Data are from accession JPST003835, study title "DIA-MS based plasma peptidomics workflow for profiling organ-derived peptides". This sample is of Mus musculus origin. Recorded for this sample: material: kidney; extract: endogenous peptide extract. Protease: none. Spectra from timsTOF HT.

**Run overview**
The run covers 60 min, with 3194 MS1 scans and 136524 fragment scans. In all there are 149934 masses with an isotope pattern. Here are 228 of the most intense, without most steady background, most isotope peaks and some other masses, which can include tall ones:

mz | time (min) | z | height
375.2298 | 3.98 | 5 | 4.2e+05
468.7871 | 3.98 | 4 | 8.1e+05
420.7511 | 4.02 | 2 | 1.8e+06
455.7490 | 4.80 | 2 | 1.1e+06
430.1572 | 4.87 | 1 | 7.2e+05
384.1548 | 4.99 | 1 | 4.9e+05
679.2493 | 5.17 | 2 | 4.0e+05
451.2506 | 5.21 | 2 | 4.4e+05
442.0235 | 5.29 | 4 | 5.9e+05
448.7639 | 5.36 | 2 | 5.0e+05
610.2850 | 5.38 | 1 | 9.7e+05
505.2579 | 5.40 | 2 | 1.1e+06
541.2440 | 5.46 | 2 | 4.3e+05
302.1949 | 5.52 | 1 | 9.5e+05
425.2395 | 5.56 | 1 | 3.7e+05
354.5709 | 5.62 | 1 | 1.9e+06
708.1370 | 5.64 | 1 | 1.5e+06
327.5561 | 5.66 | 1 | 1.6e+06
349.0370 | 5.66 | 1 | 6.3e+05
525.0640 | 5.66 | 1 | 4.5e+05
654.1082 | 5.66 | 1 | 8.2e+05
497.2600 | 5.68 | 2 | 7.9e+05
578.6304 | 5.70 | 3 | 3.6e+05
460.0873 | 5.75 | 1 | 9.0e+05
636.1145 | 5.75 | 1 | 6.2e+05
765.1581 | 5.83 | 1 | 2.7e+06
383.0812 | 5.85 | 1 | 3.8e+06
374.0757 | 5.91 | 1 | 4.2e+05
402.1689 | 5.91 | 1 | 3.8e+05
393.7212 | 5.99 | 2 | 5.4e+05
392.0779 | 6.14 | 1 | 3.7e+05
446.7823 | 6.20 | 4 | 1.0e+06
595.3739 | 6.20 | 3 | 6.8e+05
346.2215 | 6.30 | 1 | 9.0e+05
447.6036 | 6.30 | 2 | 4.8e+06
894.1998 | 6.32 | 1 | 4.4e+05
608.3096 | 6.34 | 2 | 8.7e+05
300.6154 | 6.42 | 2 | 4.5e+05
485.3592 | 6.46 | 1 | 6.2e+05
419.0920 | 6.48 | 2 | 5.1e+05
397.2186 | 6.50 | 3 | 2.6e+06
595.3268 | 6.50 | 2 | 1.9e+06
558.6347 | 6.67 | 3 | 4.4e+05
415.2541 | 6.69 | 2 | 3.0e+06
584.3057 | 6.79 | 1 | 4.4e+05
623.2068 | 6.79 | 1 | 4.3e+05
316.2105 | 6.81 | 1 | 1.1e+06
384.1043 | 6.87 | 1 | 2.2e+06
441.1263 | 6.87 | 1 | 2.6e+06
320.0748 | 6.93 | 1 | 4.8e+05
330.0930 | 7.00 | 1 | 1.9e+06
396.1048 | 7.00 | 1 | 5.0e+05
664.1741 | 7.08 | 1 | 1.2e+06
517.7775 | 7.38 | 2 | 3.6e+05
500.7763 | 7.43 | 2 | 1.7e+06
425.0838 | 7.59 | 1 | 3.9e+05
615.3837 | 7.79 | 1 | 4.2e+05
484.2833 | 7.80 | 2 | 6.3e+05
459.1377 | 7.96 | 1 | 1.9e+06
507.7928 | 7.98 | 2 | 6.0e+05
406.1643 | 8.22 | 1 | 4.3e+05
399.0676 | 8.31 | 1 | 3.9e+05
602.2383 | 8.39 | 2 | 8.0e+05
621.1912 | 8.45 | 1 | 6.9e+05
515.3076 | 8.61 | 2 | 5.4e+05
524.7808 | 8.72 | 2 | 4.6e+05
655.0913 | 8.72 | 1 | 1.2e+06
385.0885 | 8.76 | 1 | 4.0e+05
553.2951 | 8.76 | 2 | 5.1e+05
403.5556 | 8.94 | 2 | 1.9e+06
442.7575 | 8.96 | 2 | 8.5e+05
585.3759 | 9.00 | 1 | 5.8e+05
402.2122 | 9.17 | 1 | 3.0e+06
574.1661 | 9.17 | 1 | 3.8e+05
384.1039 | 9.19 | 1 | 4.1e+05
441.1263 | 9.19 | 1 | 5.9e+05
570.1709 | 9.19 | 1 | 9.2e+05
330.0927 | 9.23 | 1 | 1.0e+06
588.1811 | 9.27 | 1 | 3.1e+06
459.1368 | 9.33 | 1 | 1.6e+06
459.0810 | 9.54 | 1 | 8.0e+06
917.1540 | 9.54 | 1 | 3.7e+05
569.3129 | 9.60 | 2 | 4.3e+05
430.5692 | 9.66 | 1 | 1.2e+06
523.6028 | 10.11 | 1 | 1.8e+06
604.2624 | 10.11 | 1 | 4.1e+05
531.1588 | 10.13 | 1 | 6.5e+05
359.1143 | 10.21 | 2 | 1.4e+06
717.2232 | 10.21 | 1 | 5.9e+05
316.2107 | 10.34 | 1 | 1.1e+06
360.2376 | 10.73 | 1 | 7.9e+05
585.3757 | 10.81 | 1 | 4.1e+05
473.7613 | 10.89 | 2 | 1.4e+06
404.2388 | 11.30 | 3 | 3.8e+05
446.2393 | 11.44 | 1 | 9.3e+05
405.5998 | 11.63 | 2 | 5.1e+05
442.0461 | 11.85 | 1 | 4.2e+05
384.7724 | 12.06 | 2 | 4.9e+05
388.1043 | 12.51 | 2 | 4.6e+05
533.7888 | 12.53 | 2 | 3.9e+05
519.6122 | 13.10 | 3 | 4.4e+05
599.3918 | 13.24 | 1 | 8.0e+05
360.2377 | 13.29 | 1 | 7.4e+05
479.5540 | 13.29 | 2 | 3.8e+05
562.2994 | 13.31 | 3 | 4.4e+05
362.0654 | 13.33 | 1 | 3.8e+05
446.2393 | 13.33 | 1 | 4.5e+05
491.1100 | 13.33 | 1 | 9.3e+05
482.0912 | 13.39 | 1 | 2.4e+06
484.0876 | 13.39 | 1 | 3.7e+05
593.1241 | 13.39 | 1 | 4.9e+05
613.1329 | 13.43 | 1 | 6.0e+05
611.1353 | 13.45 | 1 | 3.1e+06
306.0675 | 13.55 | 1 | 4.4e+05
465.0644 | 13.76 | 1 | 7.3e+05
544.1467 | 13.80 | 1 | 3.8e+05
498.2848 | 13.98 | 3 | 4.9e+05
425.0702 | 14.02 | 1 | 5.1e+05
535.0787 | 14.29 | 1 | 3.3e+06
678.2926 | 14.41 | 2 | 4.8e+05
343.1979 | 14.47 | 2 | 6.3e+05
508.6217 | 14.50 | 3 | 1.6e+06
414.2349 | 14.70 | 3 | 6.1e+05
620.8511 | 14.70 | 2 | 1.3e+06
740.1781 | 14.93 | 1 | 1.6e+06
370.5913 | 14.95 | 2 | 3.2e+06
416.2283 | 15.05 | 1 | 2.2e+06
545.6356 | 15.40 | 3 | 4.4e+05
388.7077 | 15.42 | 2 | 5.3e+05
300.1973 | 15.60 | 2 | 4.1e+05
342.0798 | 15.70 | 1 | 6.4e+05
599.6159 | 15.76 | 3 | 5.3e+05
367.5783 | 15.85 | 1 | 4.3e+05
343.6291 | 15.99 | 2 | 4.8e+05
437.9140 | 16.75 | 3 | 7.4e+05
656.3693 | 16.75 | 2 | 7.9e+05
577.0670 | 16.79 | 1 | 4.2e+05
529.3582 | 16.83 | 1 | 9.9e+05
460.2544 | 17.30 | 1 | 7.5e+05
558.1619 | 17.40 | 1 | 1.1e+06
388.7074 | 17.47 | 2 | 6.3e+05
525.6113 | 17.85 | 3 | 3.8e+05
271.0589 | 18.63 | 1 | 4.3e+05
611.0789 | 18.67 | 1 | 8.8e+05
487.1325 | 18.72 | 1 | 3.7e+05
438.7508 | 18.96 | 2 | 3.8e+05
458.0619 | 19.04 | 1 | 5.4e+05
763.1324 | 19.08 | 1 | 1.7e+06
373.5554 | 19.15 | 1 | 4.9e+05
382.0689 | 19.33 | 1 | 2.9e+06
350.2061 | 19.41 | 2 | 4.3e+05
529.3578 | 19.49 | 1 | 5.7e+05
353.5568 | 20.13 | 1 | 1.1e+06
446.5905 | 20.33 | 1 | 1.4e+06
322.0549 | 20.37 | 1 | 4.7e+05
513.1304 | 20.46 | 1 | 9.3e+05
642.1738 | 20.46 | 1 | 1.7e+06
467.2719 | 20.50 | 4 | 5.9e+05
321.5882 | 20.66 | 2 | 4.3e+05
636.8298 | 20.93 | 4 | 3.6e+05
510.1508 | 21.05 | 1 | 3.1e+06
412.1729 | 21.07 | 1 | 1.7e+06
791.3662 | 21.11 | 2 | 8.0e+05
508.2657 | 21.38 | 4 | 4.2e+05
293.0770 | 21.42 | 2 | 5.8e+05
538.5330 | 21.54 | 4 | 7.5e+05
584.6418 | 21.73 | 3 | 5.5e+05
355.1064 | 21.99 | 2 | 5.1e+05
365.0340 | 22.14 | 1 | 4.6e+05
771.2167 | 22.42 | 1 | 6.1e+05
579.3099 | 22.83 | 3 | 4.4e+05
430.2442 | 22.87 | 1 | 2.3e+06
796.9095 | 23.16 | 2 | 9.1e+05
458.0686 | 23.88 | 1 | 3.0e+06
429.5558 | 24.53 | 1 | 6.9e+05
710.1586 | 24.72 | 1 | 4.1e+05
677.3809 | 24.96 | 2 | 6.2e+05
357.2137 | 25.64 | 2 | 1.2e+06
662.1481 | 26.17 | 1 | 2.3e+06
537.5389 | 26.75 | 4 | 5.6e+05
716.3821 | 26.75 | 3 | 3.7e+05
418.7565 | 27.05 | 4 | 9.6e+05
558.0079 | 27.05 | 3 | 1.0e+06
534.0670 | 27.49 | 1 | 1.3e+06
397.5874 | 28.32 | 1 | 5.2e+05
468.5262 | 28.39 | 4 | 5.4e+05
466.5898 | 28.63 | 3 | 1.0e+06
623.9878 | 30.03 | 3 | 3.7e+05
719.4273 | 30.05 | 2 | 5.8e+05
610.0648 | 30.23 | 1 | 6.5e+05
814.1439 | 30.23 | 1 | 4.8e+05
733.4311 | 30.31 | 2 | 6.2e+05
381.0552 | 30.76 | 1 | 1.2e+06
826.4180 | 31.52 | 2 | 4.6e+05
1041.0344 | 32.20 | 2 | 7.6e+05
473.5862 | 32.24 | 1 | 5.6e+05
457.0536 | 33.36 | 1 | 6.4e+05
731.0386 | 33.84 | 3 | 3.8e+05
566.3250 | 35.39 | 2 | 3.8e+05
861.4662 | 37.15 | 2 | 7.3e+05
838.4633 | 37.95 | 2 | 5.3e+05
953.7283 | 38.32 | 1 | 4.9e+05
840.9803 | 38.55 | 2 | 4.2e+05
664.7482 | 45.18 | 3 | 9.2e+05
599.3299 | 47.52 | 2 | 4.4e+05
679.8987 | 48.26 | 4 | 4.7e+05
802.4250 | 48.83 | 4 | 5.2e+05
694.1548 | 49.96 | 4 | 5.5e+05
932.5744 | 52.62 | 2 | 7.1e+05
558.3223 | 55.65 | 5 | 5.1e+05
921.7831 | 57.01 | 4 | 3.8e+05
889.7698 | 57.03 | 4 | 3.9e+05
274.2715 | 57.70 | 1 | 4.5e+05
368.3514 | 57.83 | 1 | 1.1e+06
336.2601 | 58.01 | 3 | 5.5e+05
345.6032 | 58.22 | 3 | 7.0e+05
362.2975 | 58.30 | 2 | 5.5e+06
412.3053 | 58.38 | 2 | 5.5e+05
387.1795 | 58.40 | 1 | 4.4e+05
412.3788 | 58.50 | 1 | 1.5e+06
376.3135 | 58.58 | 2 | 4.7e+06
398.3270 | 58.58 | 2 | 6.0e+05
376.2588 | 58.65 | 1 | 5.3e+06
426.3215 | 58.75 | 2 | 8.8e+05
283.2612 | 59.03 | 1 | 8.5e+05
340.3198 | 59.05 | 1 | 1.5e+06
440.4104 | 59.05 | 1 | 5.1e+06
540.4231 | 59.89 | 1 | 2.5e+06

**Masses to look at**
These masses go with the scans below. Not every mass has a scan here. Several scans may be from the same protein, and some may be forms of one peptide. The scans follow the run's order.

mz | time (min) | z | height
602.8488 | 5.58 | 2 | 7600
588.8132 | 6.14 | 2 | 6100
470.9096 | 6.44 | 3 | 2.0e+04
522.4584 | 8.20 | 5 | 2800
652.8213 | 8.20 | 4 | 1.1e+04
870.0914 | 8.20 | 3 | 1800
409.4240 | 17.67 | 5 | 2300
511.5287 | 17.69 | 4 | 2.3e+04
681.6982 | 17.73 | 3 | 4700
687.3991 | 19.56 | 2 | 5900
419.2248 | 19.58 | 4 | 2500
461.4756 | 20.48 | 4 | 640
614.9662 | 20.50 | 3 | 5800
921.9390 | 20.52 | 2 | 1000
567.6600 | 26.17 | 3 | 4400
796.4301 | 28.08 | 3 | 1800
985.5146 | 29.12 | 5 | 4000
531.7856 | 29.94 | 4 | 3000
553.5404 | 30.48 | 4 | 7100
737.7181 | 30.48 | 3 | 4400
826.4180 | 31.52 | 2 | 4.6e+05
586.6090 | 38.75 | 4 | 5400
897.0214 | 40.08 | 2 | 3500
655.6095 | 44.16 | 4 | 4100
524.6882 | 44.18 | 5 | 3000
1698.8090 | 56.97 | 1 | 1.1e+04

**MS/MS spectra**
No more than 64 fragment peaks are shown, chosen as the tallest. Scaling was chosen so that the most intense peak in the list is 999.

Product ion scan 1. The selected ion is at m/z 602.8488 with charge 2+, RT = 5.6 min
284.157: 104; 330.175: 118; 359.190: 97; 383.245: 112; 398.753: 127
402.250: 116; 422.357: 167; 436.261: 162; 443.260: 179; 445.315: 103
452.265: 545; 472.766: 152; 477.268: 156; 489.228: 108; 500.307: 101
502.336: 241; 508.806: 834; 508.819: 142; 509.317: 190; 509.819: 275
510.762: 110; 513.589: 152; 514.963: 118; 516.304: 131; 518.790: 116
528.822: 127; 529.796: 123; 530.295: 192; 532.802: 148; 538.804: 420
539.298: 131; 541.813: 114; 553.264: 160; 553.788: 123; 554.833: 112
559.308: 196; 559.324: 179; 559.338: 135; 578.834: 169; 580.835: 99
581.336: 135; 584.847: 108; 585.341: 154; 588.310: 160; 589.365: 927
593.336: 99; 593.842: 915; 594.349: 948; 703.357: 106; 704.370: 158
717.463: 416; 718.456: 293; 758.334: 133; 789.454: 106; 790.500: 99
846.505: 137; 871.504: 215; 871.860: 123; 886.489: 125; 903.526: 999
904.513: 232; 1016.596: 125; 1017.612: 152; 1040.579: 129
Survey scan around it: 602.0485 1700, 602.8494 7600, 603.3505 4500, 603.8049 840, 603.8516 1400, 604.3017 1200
What each peak is: b3-H2O at 284.16, internal SGKG at 330.18, b4 at 359.19, y9-H2O^2+ at 443.26, y4 at 445.32, y9^2+ at 452.27, y5 at 502.34, y10^2+ at 508.81, b11^2+ at 529.80, y11^2+ at 559.34, y6 at 589.37, prec-H2O^2+ at 593.84, prec-H2O^2+ 13C at 594.35, b7 at 703.36, y7 at 717.46, y8 at 846.51, y9-NH3 at 886.49, y9 at 903.53, y10 at 1016.60, b11-H2O at 1040.58
Peptide call: STLGEKSGKGLK
Assignment confidence: very strong, 99%
Protein: Methyl-CpG-binding protein 2 (Mecp2, Q9Z2D6)

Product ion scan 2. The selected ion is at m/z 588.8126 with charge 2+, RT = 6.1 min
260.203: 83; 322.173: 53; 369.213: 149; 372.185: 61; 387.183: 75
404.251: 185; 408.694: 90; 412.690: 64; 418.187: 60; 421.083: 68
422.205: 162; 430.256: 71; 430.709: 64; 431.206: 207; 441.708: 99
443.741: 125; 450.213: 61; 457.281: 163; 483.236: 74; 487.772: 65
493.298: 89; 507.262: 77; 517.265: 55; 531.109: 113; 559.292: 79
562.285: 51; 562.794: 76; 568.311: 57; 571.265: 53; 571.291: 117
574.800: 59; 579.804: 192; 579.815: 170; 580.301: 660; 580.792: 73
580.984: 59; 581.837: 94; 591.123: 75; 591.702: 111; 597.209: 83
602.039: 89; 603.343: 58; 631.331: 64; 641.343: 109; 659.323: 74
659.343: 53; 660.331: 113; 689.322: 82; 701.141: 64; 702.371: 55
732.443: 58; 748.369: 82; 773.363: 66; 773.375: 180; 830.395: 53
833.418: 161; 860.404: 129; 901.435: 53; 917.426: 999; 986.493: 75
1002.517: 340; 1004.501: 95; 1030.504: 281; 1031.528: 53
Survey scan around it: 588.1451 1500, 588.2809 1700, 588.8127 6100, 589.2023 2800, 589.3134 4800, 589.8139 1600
What each peak is: internal NSGI at 372.19, b7^2+ at 387.18, y4 at 404.25, b8^2+ at 430.71, b9-H2O^2+ at 450.21, b5-NH3 at 571.27, prec-H2O^2+ at 579.80, prec-NH3^2+ at 580.30, a6 at 631.33, b6 at 659.32, y7-H2O at 702.37, b7 at 773.38, b8 at 860.40, b9 at 917.43, y10-H2O at 1002.52, b10 at 1030.50
Peptide call: RAQTMANSGIK
Assignment confidence: very strong, 99%
Protein: Aminoacyl tRNA synthase complex-interacting multifunctional protein 1 (Aimp1, P31230)

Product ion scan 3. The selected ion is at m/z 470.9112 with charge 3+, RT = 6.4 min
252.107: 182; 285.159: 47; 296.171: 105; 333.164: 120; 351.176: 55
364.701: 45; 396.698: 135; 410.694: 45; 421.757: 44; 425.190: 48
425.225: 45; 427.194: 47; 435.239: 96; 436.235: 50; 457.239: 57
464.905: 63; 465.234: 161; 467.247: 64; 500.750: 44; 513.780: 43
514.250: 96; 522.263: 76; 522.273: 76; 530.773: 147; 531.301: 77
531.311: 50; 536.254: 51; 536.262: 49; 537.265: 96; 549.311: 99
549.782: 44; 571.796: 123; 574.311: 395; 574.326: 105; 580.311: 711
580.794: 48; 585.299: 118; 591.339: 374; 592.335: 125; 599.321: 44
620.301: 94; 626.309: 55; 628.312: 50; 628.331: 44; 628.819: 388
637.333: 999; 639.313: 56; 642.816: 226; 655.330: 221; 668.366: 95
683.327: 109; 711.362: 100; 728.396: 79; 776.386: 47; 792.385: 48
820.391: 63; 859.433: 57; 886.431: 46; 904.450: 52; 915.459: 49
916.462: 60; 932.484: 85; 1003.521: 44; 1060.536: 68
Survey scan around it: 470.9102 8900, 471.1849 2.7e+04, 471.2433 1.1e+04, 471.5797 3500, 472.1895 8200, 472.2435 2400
What each peak is: b2 at 252.11, y4^2+ at 296.17, b3-H2O at 333.16, b3 at 351.18, y5^2+ at 364.70, b7^2+ at 410.69, y10^3+ at 425.23, prec-H2O^3+ at 464.91, prec-NH3^3+ at 465.23, y8-NH3^2+ at 522.26, y8^2+ at 530.77, b5 at 536.25, y9-NH3^2+ at 571.80, y4-NH3 at 574.31, y9^2+ at 580.31, y4 at 591.34, y10-NH3^2+ at 628.82, y10^2+ at 637.33, a6 at 655.33, b6 at 683.33, y5-NH3 at 711.36, y5 at 728.40, a7 at 792.39, b7 at 820.39, y7-NH3 at 915.46, y7 at 932.48, y8 at 1060.54
Peptide call: HNVQGFHPYRR
Assignment confidence: very strong, 99%
Protein: DAZ-associated protein 1 (Dazap1, Q9JII5)

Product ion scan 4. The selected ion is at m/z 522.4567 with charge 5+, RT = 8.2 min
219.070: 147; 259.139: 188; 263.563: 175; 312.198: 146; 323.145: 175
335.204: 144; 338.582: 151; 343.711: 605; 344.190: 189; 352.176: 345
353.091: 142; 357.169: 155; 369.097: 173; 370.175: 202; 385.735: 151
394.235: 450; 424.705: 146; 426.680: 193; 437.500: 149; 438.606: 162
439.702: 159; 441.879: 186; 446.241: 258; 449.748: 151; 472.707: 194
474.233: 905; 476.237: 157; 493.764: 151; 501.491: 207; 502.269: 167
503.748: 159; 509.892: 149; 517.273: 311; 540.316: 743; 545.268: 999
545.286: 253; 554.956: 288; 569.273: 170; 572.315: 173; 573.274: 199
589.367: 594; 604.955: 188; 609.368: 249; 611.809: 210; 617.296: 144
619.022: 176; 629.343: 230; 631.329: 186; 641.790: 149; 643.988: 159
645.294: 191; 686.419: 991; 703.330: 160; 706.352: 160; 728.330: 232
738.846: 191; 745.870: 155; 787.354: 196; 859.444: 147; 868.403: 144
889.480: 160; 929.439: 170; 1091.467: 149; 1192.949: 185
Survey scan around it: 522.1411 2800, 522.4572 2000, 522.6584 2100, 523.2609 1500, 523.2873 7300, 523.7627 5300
What each peak is: y6-NH3^2+ at 335.20, y6^2+ at 343.71, internal TKN at 344.19, b6-H2O^2+ at 357.17, y7^2+ at 394.24, y8-H2O^2+ at 449.75, b4 at 474.23, y9-NH3^2+ at 493.76, y9^2+ at 502.27, a5 at 517.27, internal PTKNV at 540.32, b5 at 545.27, y5 at 589.37, y6 at 686.42, b13^2+ at 738.85
Peptide call: STREAWTDGRQSTESETPTKNVK
Assignment confidence: strong, 90%
Protein: GRB2-associated-binding protein 1 (Gab1, Q9QYY0)

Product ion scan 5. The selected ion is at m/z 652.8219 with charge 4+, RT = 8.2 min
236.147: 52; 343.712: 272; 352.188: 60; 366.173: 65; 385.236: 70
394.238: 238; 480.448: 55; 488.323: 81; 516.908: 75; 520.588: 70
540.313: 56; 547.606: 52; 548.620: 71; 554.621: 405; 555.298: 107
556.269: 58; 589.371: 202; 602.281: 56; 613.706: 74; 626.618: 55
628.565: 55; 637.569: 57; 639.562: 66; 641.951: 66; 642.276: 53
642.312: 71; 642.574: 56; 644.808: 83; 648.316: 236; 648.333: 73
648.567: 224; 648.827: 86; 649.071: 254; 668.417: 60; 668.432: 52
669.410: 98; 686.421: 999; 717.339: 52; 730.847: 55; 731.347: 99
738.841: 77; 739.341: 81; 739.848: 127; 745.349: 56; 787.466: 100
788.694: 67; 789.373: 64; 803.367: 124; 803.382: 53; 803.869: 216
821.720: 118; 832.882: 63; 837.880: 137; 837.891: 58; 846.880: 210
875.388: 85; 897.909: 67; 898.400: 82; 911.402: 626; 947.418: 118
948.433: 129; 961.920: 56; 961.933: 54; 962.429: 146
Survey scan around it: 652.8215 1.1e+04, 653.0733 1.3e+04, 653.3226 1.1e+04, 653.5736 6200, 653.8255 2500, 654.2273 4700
Same neutral mass as scan 4, in a different charge state and at about the same time. Recurring here: that scan's b13^2+, y5, y6, y6^2+ and y7^2+.
What each peak is: y4-NH3^2+ at 236.15, y6^2+ at 343.71, b6^2+ at 366.17, y7-H2O^2+ at 385.24, y7^2+ at 394.24, y4 at 488.32, internal PTKNV at 540.31, y15^3+ at 554.62, y5 at 589.37, b11^2+ at 644.81, prec-H2O^4+ at 648.32, prec-NH3^4+ at 648.57, y6-H2O at 668.42, y6 at 686.42, b6 at 731.35, b13^2+ at 738.84, b13^2+ 13C at 739.34, b13^2+ 13C2 at 739.85, y7 at 787.47, b14^2+ at 803.37, b14^2+ 13C at 803.87, b15-H2O^2+ at 837.88, b15^2+ at 846.88, b16^2+ at 911.40, b8 at 947.42, b17^2+ at 961.93
Peptide call: STREAWTDGRQSTESETPTKNVK
Assignment confidence: strong, 90%
Protein: GRB2-associated-binding protein 1 (Gab1, Q9QYY0)

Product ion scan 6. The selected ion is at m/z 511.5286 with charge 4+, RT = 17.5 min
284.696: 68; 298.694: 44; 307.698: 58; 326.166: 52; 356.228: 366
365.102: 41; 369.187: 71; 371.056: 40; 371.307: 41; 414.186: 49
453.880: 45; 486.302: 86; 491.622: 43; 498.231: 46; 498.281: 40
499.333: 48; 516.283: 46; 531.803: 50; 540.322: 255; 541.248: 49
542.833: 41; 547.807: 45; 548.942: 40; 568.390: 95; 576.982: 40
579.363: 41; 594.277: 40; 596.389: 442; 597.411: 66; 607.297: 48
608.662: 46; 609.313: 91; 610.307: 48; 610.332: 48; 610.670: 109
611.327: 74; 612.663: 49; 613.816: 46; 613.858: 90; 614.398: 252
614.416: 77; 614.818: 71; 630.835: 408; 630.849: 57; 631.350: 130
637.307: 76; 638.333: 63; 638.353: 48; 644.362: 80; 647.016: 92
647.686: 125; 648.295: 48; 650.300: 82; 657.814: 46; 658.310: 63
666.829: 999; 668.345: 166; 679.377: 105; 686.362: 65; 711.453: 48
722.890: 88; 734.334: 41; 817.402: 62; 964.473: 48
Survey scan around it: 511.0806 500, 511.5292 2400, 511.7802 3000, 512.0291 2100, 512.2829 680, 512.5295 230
What each peak is: y5-H2O^2+ at 298.69, y5^2+ at 307.70, y6^2+ at 356.23, internal PRD at 369.19, y4 at 486.30, b4 at 498.28, internal KRLT at 499.33, y9-NH3^2+ at 531.80, y9^2+ at 540.32, y5-H2O at 596.39, b10^2+ at 609.31, y15^3+ at 610.67, y10^2+ at 613.86, y5 at 614.40, b11-H2O^2+ at 657.81, b11-NH3^2+ at 658.31, b11^2+ at 666.83, b6-H2O at 668.35, y11^2+ at 679.38, b6 at 686.36, y6 at 711.45, y12^2+ at 722.89, b7 at 817.40, b8 at 964.47
Peptide call: NVRQTSMFPRDPKRLTP
Assignment confidence: very strong, 99%
Protein: Aspartate--tRNA ligase, cytoplasmic (Dars1, Q922B2)

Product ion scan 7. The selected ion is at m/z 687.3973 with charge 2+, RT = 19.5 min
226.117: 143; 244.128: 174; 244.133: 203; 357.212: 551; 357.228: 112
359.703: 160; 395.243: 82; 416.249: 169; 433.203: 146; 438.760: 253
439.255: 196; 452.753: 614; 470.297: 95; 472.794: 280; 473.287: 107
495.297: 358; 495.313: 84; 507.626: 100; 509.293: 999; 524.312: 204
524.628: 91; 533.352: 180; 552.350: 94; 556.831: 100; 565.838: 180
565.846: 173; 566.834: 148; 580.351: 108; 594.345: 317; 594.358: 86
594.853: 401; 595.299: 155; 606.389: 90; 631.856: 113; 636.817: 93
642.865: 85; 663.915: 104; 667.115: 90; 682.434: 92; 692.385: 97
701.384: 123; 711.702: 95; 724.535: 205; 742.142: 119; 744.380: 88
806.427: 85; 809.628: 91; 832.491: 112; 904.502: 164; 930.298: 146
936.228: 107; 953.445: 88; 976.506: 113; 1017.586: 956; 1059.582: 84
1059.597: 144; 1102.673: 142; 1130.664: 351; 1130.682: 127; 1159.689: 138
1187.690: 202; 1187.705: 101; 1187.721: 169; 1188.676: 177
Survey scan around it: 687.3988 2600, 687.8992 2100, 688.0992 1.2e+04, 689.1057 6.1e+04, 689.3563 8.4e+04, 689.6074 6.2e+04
What each peak is: y3-H2O at 226.12, y3 at 244.13, y4 at 357.21, b8^2+ at 452.75, y5 at 470.30, b9^2+ at 509.29, b10-H2O^2+ at 556.83, b10^2+ at 565.84, b11^2+ at 594.35, b12^2+ at 642.87, b8 at 904.50, b9 at 1017.59, y10 at 1059.60, a10 at 1102.67, b10 at 1130.66, a11 at 1159.69, b11 at 1187.69
Peptide call: SVKGYRNVIIGPA
Assignment confidence: very strong, 99%
Protein: Protein-glutamine gamma-glutamyltransferase 2 (Tgm2, P21981)

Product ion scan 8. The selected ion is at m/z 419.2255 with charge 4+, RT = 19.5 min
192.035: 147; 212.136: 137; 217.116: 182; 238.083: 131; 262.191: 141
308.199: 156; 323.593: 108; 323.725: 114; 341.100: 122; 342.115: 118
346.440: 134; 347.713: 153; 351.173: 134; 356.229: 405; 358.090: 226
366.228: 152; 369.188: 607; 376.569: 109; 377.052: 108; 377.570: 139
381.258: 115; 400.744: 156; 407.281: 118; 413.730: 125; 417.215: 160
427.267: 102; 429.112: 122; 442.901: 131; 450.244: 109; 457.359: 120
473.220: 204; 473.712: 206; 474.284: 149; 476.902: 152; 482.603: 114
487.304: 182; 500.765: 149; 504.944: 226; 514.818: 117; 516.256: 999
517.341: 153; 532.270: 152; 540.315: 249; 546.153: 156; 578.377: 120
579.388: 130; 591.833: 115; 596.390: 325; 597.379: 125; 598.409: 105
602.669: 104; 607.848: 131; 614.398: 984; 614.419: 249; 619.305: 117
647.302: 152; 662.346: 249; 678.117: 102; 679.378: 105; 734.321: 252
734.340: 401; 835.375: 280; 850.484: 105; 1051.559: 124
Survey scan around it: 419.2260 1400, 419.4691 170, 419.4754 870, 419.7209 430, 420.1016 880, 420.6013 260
Relative to scan 6, this peptide measures about 369.21 Da lighter. Shared peaks include scan 6's y5, y6^2+, y9^2+ and y11^2+.
What each peak is: y2 at 217.12, y6-NH3^2+ at 347.71, y6^2+ at 356.23, internal PRD at 369.19, b8-H2O^2+ at 473.22, b8-NH3^2+ at 473.71, internal FPRD at 516.26, internal MFPR at 532.27, y9^2+ at 540.32, y5-H2O at 596.39, y5-NH3 at 597.38, y5 at 614.40, y11^2+ at 679.38
Peptide call: QTSMFPRDPKRLTP
Assignment confidence: strong, 90%
Protein: Aspartate--tRNA ligase, cytoplasmic (Dars1, Q922B2)

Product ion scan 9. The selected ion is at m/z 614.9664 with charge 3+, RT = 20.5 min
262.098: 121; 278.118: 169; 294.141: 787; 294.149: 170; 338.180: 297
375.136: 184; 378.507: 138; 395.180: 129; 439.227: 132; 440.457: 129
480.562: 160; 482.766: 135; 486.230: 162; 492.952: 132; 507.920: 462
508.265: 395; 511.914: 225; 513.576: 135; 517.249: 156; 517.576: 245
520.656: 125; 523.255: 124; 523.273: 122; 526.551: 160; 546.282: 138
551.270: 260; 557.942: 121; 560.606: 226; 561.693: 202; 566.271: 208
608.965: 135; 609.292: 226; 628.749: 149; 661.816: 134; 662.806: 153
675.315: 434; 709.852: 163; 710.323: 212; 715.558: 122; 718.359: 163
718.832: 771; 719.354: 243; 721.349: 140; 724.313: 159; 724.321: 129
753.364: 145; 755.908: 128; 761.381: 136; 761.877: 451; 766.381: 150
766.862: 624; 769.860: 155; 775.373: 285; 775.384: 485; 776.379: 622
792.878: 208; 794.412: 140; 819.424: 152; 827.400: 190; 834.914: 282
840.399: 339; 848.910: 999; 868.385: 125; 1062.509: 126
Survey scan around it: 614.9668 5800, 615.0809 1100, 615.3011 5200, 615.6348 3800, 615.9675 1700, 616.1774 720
What each peak is: y2 at 294.15, b3 at 338.18, internal MEN at 375.14, b4 at 439.23, b10-NH3^2+ at 523.26, prec-H2O^3+ at 608.97, prec-NH3^3+ at 609.29, b12^2+ at 661.82, b13-NH3^2+ at 710.32, b7 at 718.36, b13^2+ at 718.83, y13^2+ at 753.36, b14-H2O^2+ at 766.38, b14-NH3^2+ at 766.86, b14^2+ at 775.37, b8 at 819.42, b15-NH3^2+ at 840.40, b15^2+ at 848.91
Peptide call: SLHTAHATKDMENLFQ
Assignment confidence: very strong, 99%
Protein: ATP-dependent (S)-NAD(P)H-hydrate dehydratase (Naxd, Q9CZ42)

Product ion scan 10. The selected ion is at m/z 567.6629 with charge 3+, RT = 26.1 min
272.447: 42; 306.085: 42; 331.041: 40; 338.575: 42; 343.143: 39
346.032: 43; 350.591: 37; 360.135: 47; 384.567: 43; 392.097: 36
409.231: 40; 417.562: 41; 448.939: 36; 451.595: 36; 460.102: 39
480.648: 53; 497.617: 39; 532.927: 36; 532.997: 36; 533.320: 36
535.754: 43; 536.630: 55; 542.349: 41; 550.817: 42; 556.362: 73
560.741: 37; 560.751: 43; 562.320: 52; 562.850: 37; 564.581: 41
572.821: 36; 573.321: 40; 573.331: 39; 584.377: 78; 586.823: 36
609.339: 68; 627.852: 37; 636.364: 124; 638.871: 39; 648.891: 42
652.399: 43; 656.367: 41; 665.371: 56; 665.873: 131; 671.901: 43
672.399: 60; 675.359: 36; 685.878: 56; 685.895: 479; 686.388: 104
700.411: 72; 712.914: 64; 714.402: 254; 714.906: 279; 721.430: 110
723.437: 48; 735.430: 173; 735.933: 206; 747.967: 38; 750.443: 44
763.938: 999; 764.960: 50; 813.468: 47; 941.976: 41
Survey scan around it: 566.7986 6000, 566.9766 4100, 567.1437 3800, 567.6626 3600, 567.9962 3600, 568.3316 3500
What each peak is: b3 at 360.14, b10^2+ at 586.82, b11-NH3^2+ at 627.85, b11^2+ at 636.36, b12^2+ at 685.90, b13^2+ at 735.43, y14^2+ at 735.93, b14^2+ at 763.94, b15^2+ at 813.47
Peptide call: (+42.01)-STEPKRKFGVVVVGVG
Assignment confidence: very strong, 99%
Protein: Biliverdin reductase A (Blvra, Q9CY64)

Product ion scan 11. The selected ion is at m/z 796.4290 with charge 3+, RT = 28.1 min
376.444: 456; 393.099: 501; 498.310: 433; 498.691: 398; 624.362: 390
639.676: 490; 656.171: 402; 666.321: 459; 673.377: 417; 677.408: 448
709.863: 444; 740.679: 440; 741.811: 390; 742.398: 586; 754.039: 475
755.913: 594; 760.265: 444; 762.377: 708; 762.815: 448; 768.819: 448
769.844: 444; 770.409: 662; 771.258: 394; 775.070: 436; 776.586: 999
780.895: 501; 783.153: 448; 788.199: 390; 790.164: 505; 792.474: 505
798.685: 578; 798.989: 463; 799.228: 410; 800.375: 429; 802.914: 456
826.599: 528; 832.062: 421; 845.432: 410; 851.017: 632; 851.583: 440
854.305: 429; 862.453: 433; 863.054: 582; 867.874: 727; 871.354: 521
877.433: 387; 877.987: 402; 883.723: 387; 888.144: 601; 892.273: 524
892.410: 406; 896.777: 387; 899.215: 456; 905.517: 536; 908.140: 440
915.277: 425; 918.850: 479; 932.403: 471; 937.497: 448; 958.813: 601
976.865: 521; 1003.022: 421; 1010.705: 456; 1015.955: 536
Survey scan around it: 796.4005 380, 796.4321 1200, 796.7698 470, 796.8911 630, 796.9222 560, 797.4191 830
What each peak is: no assignments
Peptide call: no confident match

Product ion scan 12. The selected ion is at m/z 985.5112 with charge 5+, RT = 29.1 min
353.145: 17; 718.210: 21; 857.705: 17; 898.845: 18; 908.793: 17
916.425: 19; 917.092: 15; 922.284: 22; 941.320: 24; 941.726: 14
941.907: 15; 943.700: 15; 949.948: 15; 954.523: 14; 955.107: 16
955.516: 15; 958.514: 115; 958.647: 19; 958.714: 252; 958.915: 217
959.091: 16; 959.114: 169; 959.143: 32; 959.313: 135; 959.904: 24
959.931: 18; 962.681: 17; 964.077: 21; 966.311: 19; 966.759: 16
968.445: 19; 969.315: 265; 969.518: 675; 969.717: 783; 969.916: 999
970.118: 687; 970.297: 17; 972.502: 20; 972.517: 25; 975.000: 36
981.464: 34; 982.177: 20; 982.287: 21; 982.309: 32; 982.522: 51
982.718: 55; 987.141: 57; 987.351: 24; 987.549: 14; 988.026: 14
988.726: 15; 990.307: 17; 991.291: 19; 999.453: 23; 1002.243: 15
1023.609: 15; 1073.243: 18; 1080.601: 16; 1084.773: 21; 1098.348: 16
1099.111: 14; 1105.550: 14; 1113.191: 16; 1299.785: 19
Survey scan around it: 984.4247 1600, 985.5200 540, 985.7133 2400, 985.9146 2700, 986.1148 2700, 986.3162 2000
What each peak is: no assignments
Peptide call: no reliable match

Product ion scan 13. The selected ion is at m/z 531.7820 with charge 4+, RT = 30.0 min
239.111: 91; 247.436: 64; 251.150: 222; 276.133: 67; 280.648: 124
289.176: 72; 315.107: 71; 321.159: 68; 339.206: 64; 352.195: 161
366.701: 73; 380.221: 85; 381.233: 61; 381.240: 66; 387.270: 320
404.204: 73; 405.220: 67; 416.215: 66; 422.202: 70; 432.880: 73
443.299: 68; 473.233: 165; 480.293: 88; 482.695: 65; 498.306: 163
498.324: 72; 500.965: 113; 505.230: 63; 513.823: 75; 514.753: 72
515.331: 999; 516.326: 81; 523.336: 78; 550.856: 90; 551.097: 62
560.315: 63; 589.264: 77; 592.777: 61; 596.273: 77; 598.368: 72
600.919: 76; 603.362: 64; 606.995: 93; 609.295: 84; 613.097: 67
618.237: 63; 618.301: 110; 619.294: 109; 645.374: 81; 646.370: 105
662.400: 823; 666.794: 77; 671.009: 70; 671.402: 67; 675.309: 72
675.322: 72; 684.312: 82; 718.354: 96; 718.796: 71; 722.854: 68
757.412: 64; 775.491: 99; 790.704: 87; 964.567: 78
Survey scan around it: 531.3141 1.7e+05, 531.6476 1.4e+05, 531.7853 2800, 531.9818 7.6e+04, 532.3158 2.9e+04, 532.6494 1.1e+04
What each peak is: b2 at 251.15, internal FQ at 276.13, b5^2+ at 280.65, b3 at 352.20, y3 at 387.27, b4-H2O at 405.22, internal ATKD at 416.22, y4-NH3 at 498.31, y4 at 515.33, b11-H2O^2+ at 609.30, b11^2+ at 618.30, y5-NH3 at 645.37, y5 at 662.40, b12-NH3^2+ at 666.79, y17^3+ at 671.01, b12^2+ at 675.32, b13-H2O^2+ at 722.85, y6 at 775.49
Peptide call: LHTAHATKDMENLFQLVR
Assignment confidence: very strong, 99%
Protein: ATP-dependent (S)-NAD(P)H-hydrate dehydratase (Naxd, Q9CZ42)

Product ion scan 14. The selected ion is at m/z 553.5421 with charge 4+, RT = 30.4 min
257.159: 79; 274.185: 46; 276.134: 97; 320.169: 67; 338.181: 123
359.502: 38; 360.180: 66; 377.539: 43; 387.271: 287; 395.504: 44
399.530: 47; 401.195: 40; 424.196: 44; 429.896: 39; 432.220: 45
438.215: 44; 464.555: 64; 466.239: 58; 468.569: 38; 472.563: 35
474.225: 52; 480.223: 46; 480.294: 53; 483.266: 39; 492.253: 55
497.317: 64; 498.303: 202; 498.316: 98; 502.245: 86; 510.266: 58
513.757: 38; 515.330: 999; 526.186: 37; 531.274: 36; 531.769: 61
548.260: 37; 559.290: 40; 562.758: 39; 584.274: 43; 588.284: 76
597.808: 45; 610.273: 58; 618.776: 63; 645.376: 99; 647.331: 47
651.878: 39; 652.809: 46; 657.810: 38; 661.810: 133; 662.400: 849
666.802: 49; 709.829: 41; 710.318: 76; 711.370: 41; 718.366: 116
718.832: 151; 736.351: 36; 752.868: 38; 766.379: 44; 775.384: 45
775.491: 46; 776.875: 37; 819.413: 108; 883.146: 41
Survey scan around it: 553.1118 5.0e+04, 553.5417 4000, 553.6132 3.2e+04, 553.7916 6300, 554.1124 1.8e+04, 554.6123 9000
Against scan 13, this peptide measures about 87.04 Da heavier. Recurring here: scan 13's y3, y4, y5 and y6. Shifted by that mass, divided by the ion's charge: that scan's b2 to 338.18 (b3 here), b11^2+ to 661.81 (b12^2+ here), b12^2+ to 718.83 (b13^2+ here).
What each peak is: y2-NH3 at 257.16, y2 at 274.19, internal FQ at 276.13, b3-H2O at 320.17, b3 at 338.18, y3 at 387.27, b5-H2O at 492.25, y4-H2O at 497.32, y4-NH3 at 498.30, b5 at 510.27, y4 at 515.33, b10^2+ at 531.77, b11-H2O^2+ at 588.28, y5-NH3 at 645.38, b6 at 647.33, b12-H2O^2+ at 652.81, b12^2+ at 661.81, y5 at 662.40, b13-H2O^2+ at 709.83, b13-NH3^2+ at 710.32, b7 at 718.37, b13^2+ at 718.83, b14-H2O^2+ at 766.38, b14^2+ at 775.38, y6 at 775.49, b8 at 819.41
Peptide call: SLHTAHATKDMENLFQLVR
Assignment confidence: very strong, 99%
Protein: ATP-dependent (S)-NAD(P)H-hydrate dehydratase (Naxd, Q9CZ42)

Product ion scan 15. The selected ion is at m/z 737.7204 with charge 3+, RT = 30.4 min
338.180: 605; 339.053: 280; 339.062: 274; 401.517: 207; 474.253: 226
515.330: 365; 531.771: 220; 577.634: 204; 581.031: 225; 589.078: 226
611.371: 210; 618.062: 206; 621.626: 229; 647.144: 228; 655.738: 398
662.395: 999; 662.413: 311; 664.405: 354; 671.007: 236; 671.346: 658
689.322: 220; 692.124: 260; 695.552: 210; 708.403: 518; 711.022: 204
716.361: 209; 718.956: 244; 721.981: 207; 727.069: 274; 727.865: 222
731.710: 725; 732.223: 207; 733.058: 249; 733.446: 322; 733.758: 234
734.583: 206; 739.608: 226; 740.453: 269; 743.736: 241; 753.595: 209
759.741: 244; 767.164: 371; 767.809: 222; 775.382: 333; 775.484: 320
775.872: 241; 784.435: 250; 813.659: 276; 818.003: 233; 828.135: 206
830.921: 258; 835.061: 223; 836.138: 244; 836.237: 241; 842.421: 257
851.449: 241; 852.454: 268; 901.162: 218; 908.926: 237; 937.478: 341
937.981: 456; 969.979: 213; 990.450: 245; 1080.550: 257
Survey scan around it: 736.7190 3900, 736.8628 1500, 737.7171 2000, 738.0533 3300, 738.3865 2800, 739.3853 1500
The same neutral mass as scan 14, at another charge and at about the same time. The peaks in common include that scan's b3, b10^2+, b14^2+, y4, y5 and y6.
What each peak is: b3 at 338.18, b9^2+ at 474.25, y4 at 515.33, b10^2+ at 531.77, y5 at 662.40, y17^3+ at 671.01, prec-H2O^3+ at 731.71, b14^2+ at 775.38, y6 at 775.48, y14-H2O^2+ at 842.42, y14^2+ at 851.45, y16^2+ at 937.48, y16^2+ 13C at 937.98
Peptide call: SLHTAHATKDMENLFQLVR
Assignment confidence: strong, 90%
Protein: ATP-dependent (S)-NAD(P)H-hydrate dehydratase (Naxd, Q9CZ42)

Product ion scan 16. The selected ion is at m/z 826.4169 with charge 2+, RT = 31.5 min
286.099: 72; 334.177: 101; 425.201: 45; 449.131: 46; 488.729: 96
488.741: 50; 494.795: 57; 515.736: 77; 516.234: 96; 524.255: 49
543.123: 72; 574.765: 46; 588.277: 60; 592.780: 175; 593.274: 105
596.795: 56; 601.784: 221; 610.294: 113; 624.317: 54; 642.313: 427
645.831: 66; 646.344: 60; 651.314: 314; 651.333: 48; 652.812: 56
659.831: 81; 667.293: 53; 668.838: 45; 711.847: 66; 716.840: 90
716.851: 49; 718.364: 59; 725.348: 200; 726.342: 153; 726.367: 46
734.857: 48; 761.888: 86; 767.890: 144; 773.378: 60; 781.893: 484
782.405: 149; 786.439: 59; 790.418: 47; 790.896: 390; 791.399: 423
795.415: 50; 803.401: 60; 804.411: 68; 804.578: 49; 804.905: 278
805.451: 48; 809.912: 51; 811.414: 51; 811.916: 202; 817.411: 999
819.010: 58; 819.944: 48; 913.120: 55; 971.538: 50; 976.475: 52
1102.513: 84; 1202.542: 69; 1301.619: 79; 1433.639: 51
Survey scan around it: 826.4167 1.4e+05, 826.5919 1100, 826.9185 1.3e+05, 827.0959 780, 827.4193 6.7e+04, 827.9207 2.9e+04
What each peak is: no assignments
Peptide call: unassigned

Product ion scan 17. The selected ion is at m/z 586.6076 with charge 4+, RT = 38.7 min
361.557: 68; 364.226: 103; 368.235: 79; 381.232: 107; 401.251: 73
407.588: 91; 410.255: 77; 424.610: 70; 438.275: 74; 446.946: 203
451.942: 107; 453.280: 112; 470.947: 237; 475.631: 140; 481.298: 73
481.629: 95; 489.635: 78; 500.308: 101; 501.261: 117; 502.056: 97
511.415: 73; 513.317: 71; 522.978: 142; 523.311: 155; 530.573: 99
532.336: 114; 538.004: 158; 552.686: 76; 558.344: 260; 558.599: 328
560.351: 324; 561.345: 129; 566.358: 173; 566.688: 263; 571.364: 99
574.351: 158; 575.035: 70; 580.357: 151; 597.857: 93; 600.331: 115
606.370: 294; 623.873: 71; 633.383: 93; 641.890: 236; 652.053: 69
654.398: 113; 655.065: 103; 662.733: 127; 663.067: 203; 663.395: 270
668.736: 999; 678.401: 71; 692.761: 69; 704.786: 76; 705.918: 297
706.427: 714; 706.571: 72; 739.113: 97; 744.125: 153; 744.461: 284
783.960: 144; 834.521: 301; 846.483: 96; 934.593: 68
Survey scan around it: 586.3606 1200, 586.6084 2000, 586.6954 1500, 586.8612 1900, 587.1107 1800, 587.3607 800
What each peak is: y13^3+ at 451.94, y14^3+ at 470.95, y5-H2O at 513.32, y16^3+ at 522.98, y16^3+ 13C at 523.31, y22^4+ at 558.34, y22^4+ 13C at 558.60, y11-NH3^2+ at 597.86, y11^2+ at 606.37, y12^2+ at 641.89, y20^3+ at 668.74, y14^2+ at 705.92, y21^3+ at 706.43, y22^3+ at 744.13, y22^3+ 13C at 744.46, y16^2+ at 783.96, b8 at 834.52
Peptide call: (+42.01)-ALLPRALGVGAAPSLRRAARALT
Assignment confidence: strong, 90%
Protein: Glutathione reductase, mitochondrial (Gsr, P47791)

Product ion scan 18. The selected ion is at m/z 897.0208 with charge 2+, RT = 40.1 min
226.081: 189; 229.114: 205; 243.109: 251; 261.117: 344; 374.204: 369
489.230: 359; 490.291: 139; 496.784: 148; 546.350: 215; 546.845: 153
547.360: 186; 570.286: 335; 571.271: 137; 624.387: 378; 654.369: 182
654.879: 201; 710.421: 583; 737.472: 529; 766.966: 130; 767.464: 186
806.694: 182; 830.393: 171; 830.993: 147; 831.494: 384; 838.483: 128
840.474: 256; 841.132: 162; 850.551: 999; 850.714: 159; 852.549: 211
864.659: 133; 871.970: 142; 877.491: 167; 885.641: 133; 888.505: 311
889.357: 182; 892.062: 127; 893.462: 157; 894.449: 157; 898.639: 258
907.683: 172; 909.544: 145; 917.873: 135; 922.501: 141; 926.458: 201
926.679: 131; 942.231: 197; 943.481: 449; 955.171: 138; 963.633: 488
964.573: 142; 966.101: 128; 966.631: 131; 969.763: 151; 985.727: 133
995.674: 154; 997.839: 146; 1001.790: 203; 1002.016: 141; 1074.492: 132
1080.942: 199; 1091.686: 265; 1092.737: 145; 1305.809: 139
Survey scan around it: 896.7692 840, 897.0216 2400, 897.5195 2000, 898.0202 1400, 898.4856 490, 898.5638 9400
What each peak is: y2-H2O at 243.11, y2 at 261.12, y3 at 374.20, y4 at 489.23, b10^2+ at 546.35, y5-H2O at 570.29, y5-NH3 at 571.27, b6 at 624.39, b13^2+ at 710.42, b7 at 737.47, b14^2+ at 766.97, b14^2+ 13C at 767.46, y7 at 830.39, b15^2+ at 830.99, y15^2+ at 840.47, b8 at 850.55, prec-NH3^2+ at 888.51, y8-NH3 at 926.46, y8 at 943.48, b9 at 963.63, b10 at 1091.69
Peptide call: IPSRVALILQNVDLQN
Assignment confidence: very strong, 99%
Protein: 1,4-alpha-glucan-branching enzyme (Gbe1, Q9D6Y9)

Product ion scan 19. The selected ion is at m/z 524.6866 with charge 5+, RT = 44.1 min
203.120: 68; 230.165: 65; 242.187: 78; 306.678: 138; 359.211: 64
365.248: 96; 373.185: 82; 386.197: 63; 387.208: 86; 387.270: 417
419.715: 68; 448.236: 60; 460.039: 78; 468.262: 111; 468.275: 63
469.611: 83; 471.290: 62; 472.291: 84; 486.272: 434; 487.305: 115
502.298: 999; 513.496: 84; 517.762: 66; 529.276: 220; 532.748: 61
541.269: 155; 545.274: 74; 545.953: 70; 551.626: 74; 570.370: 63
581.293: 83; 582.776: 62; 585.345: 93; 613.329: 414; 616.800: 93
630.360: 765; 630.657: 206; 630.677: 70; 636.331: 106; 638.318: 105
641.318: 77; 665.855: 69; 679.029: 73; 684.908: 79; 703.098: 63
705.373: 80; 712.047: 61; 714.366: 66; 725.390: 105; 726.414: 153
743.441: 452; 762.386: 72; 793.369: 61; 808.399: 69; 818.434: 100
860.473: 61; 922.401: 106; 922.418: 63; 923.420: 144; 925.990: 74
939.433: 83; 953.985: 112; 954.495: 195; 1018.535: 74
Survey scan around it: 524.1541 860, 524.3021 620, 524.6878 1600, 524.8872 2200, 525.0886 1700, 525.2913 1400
What each peak is: internal LK at 242.19, y5-H2O^2+ at 306.68, internal KMV at 359.21, y3 at 387.27, b4-H2O at 468.26, internal LKMV at 472.29, b4 at 486.27, internal KMVK at 487.31, y4 at 502.30, b5 at 585.35, y5-NH3 at 613.33, y5 at 630.36, y16^3+ at 636.33, y17^3+ at 679.03, y18^3+ at 712.05, y6-NH3 at 726.41, y6 at 743.44, y16^2+ at 953.99, y16^2+ 13C at 954.50
Peptide call: (+42.01)-ALKMVKGSIDRMFDKNLQDLVR
Assignment confidence: strong, 90%
Protein: AP-3 complex subunit delta-1 (Ap3d1, O54774)

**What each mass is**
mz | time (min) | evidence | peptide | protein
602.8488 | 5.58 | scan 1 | STLGEKSGKGLK | Mecp2
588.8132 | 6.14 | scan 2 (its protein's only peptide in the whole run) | RAQTMANSGIK | Aimp1 (rests on one peptide)
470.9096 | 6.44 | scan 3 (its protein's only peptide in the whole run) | HNVQGFHPYRR | Dazap1 (rests on one peptide)
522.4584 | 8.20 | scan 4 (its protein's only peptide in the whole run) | STREAWTDGRQSTESETPTKNVK | Gab1 (rests on one peptide)
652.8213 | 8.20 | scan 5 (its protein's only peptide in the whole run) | STREAWTDGRQSTESETPTKNVK | Gab1 (rests on one peptide)
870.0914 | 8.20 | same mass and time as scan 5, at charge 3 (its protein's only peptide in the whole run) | STREAWTDGRQSTESETPTKNVK | Gab1 (rests on one peptide)
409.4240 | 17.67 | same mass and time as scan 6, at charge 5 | NVRQTSMFPRDPKRLTP | Dars1
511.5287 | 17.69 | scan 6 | NVRQTSMFPRDPKRLTP | Dars1
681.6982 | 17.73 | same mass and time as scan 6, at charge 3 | NVRQTSMFPRDPKRLTP | Dars1
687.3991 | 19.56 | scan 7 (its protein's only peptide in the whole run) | SVKGYRNVIIGPA | Tgm2 (rests on one peptide)
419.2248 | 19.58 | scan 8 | QTSMFPRDPKRLTP | Dars1
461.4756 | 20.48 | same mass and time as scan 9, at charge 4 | SLHTAHATKDMENLFQ | Naxd
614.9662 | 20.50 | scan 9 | SLHTAHATKDMENLFQ | Naxd
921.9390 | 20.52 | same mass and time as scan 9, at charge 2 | SLHTAHATKDMENLFQ | Naxd
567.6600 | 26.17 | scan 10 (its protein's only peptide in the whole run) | (+42.01)-STEPKRKFGVVVVGVG | Blvra (rests on one peptide)
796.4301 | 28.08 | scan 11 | no label | -
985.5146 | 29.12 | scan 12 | no label | -
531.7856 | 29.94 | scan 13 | LHTAHATKDMENLFQLVR | Naxd
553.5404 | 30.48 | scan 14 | SLHTAHATKDMENLFQLVR | Naxd
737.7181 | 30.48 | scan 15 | SLHTAHATKDMENLFQLVR | Naxd
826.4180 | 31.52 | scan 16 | no label | -
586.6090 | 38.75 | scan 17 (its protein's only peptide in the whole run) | (+42.01)-ALLPRALGVGAAPSLRRAARALT | Gsr (rests on one peptide)
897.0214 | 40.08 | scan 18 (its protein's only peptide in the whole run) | IPSRVALILQNVDLQN | Gbe1 (rests on one peptide)
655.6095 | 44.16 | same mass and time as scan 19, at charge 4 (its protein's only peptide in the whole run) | (+42.01)-ALKMVKGSIDRMFDKNLQDLVR | Ap3d1 (rests on one peptide)
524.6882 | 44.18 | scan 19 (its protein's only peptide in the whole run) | (+42.01)-ALKMVKGSIDRMFDKNLQDLVR | Ap3d1 (rests on one peptide)
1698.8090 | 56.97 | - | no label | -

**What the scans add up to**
- Scans 6 and 8: 2 peptides of Aspartate--tRNA ligase, cytoplasmic (Dars1, Q922B2). These scans cover residues 485-501 of its 501 residues.
- Scans 9, 13, 14 and 15: 3 peptides of ATP-dependent (S)-NAD(P)H-hydrate dehydratase (Naxd, Q9CZ42). These scans cover residues 36-54 of its 343 residues.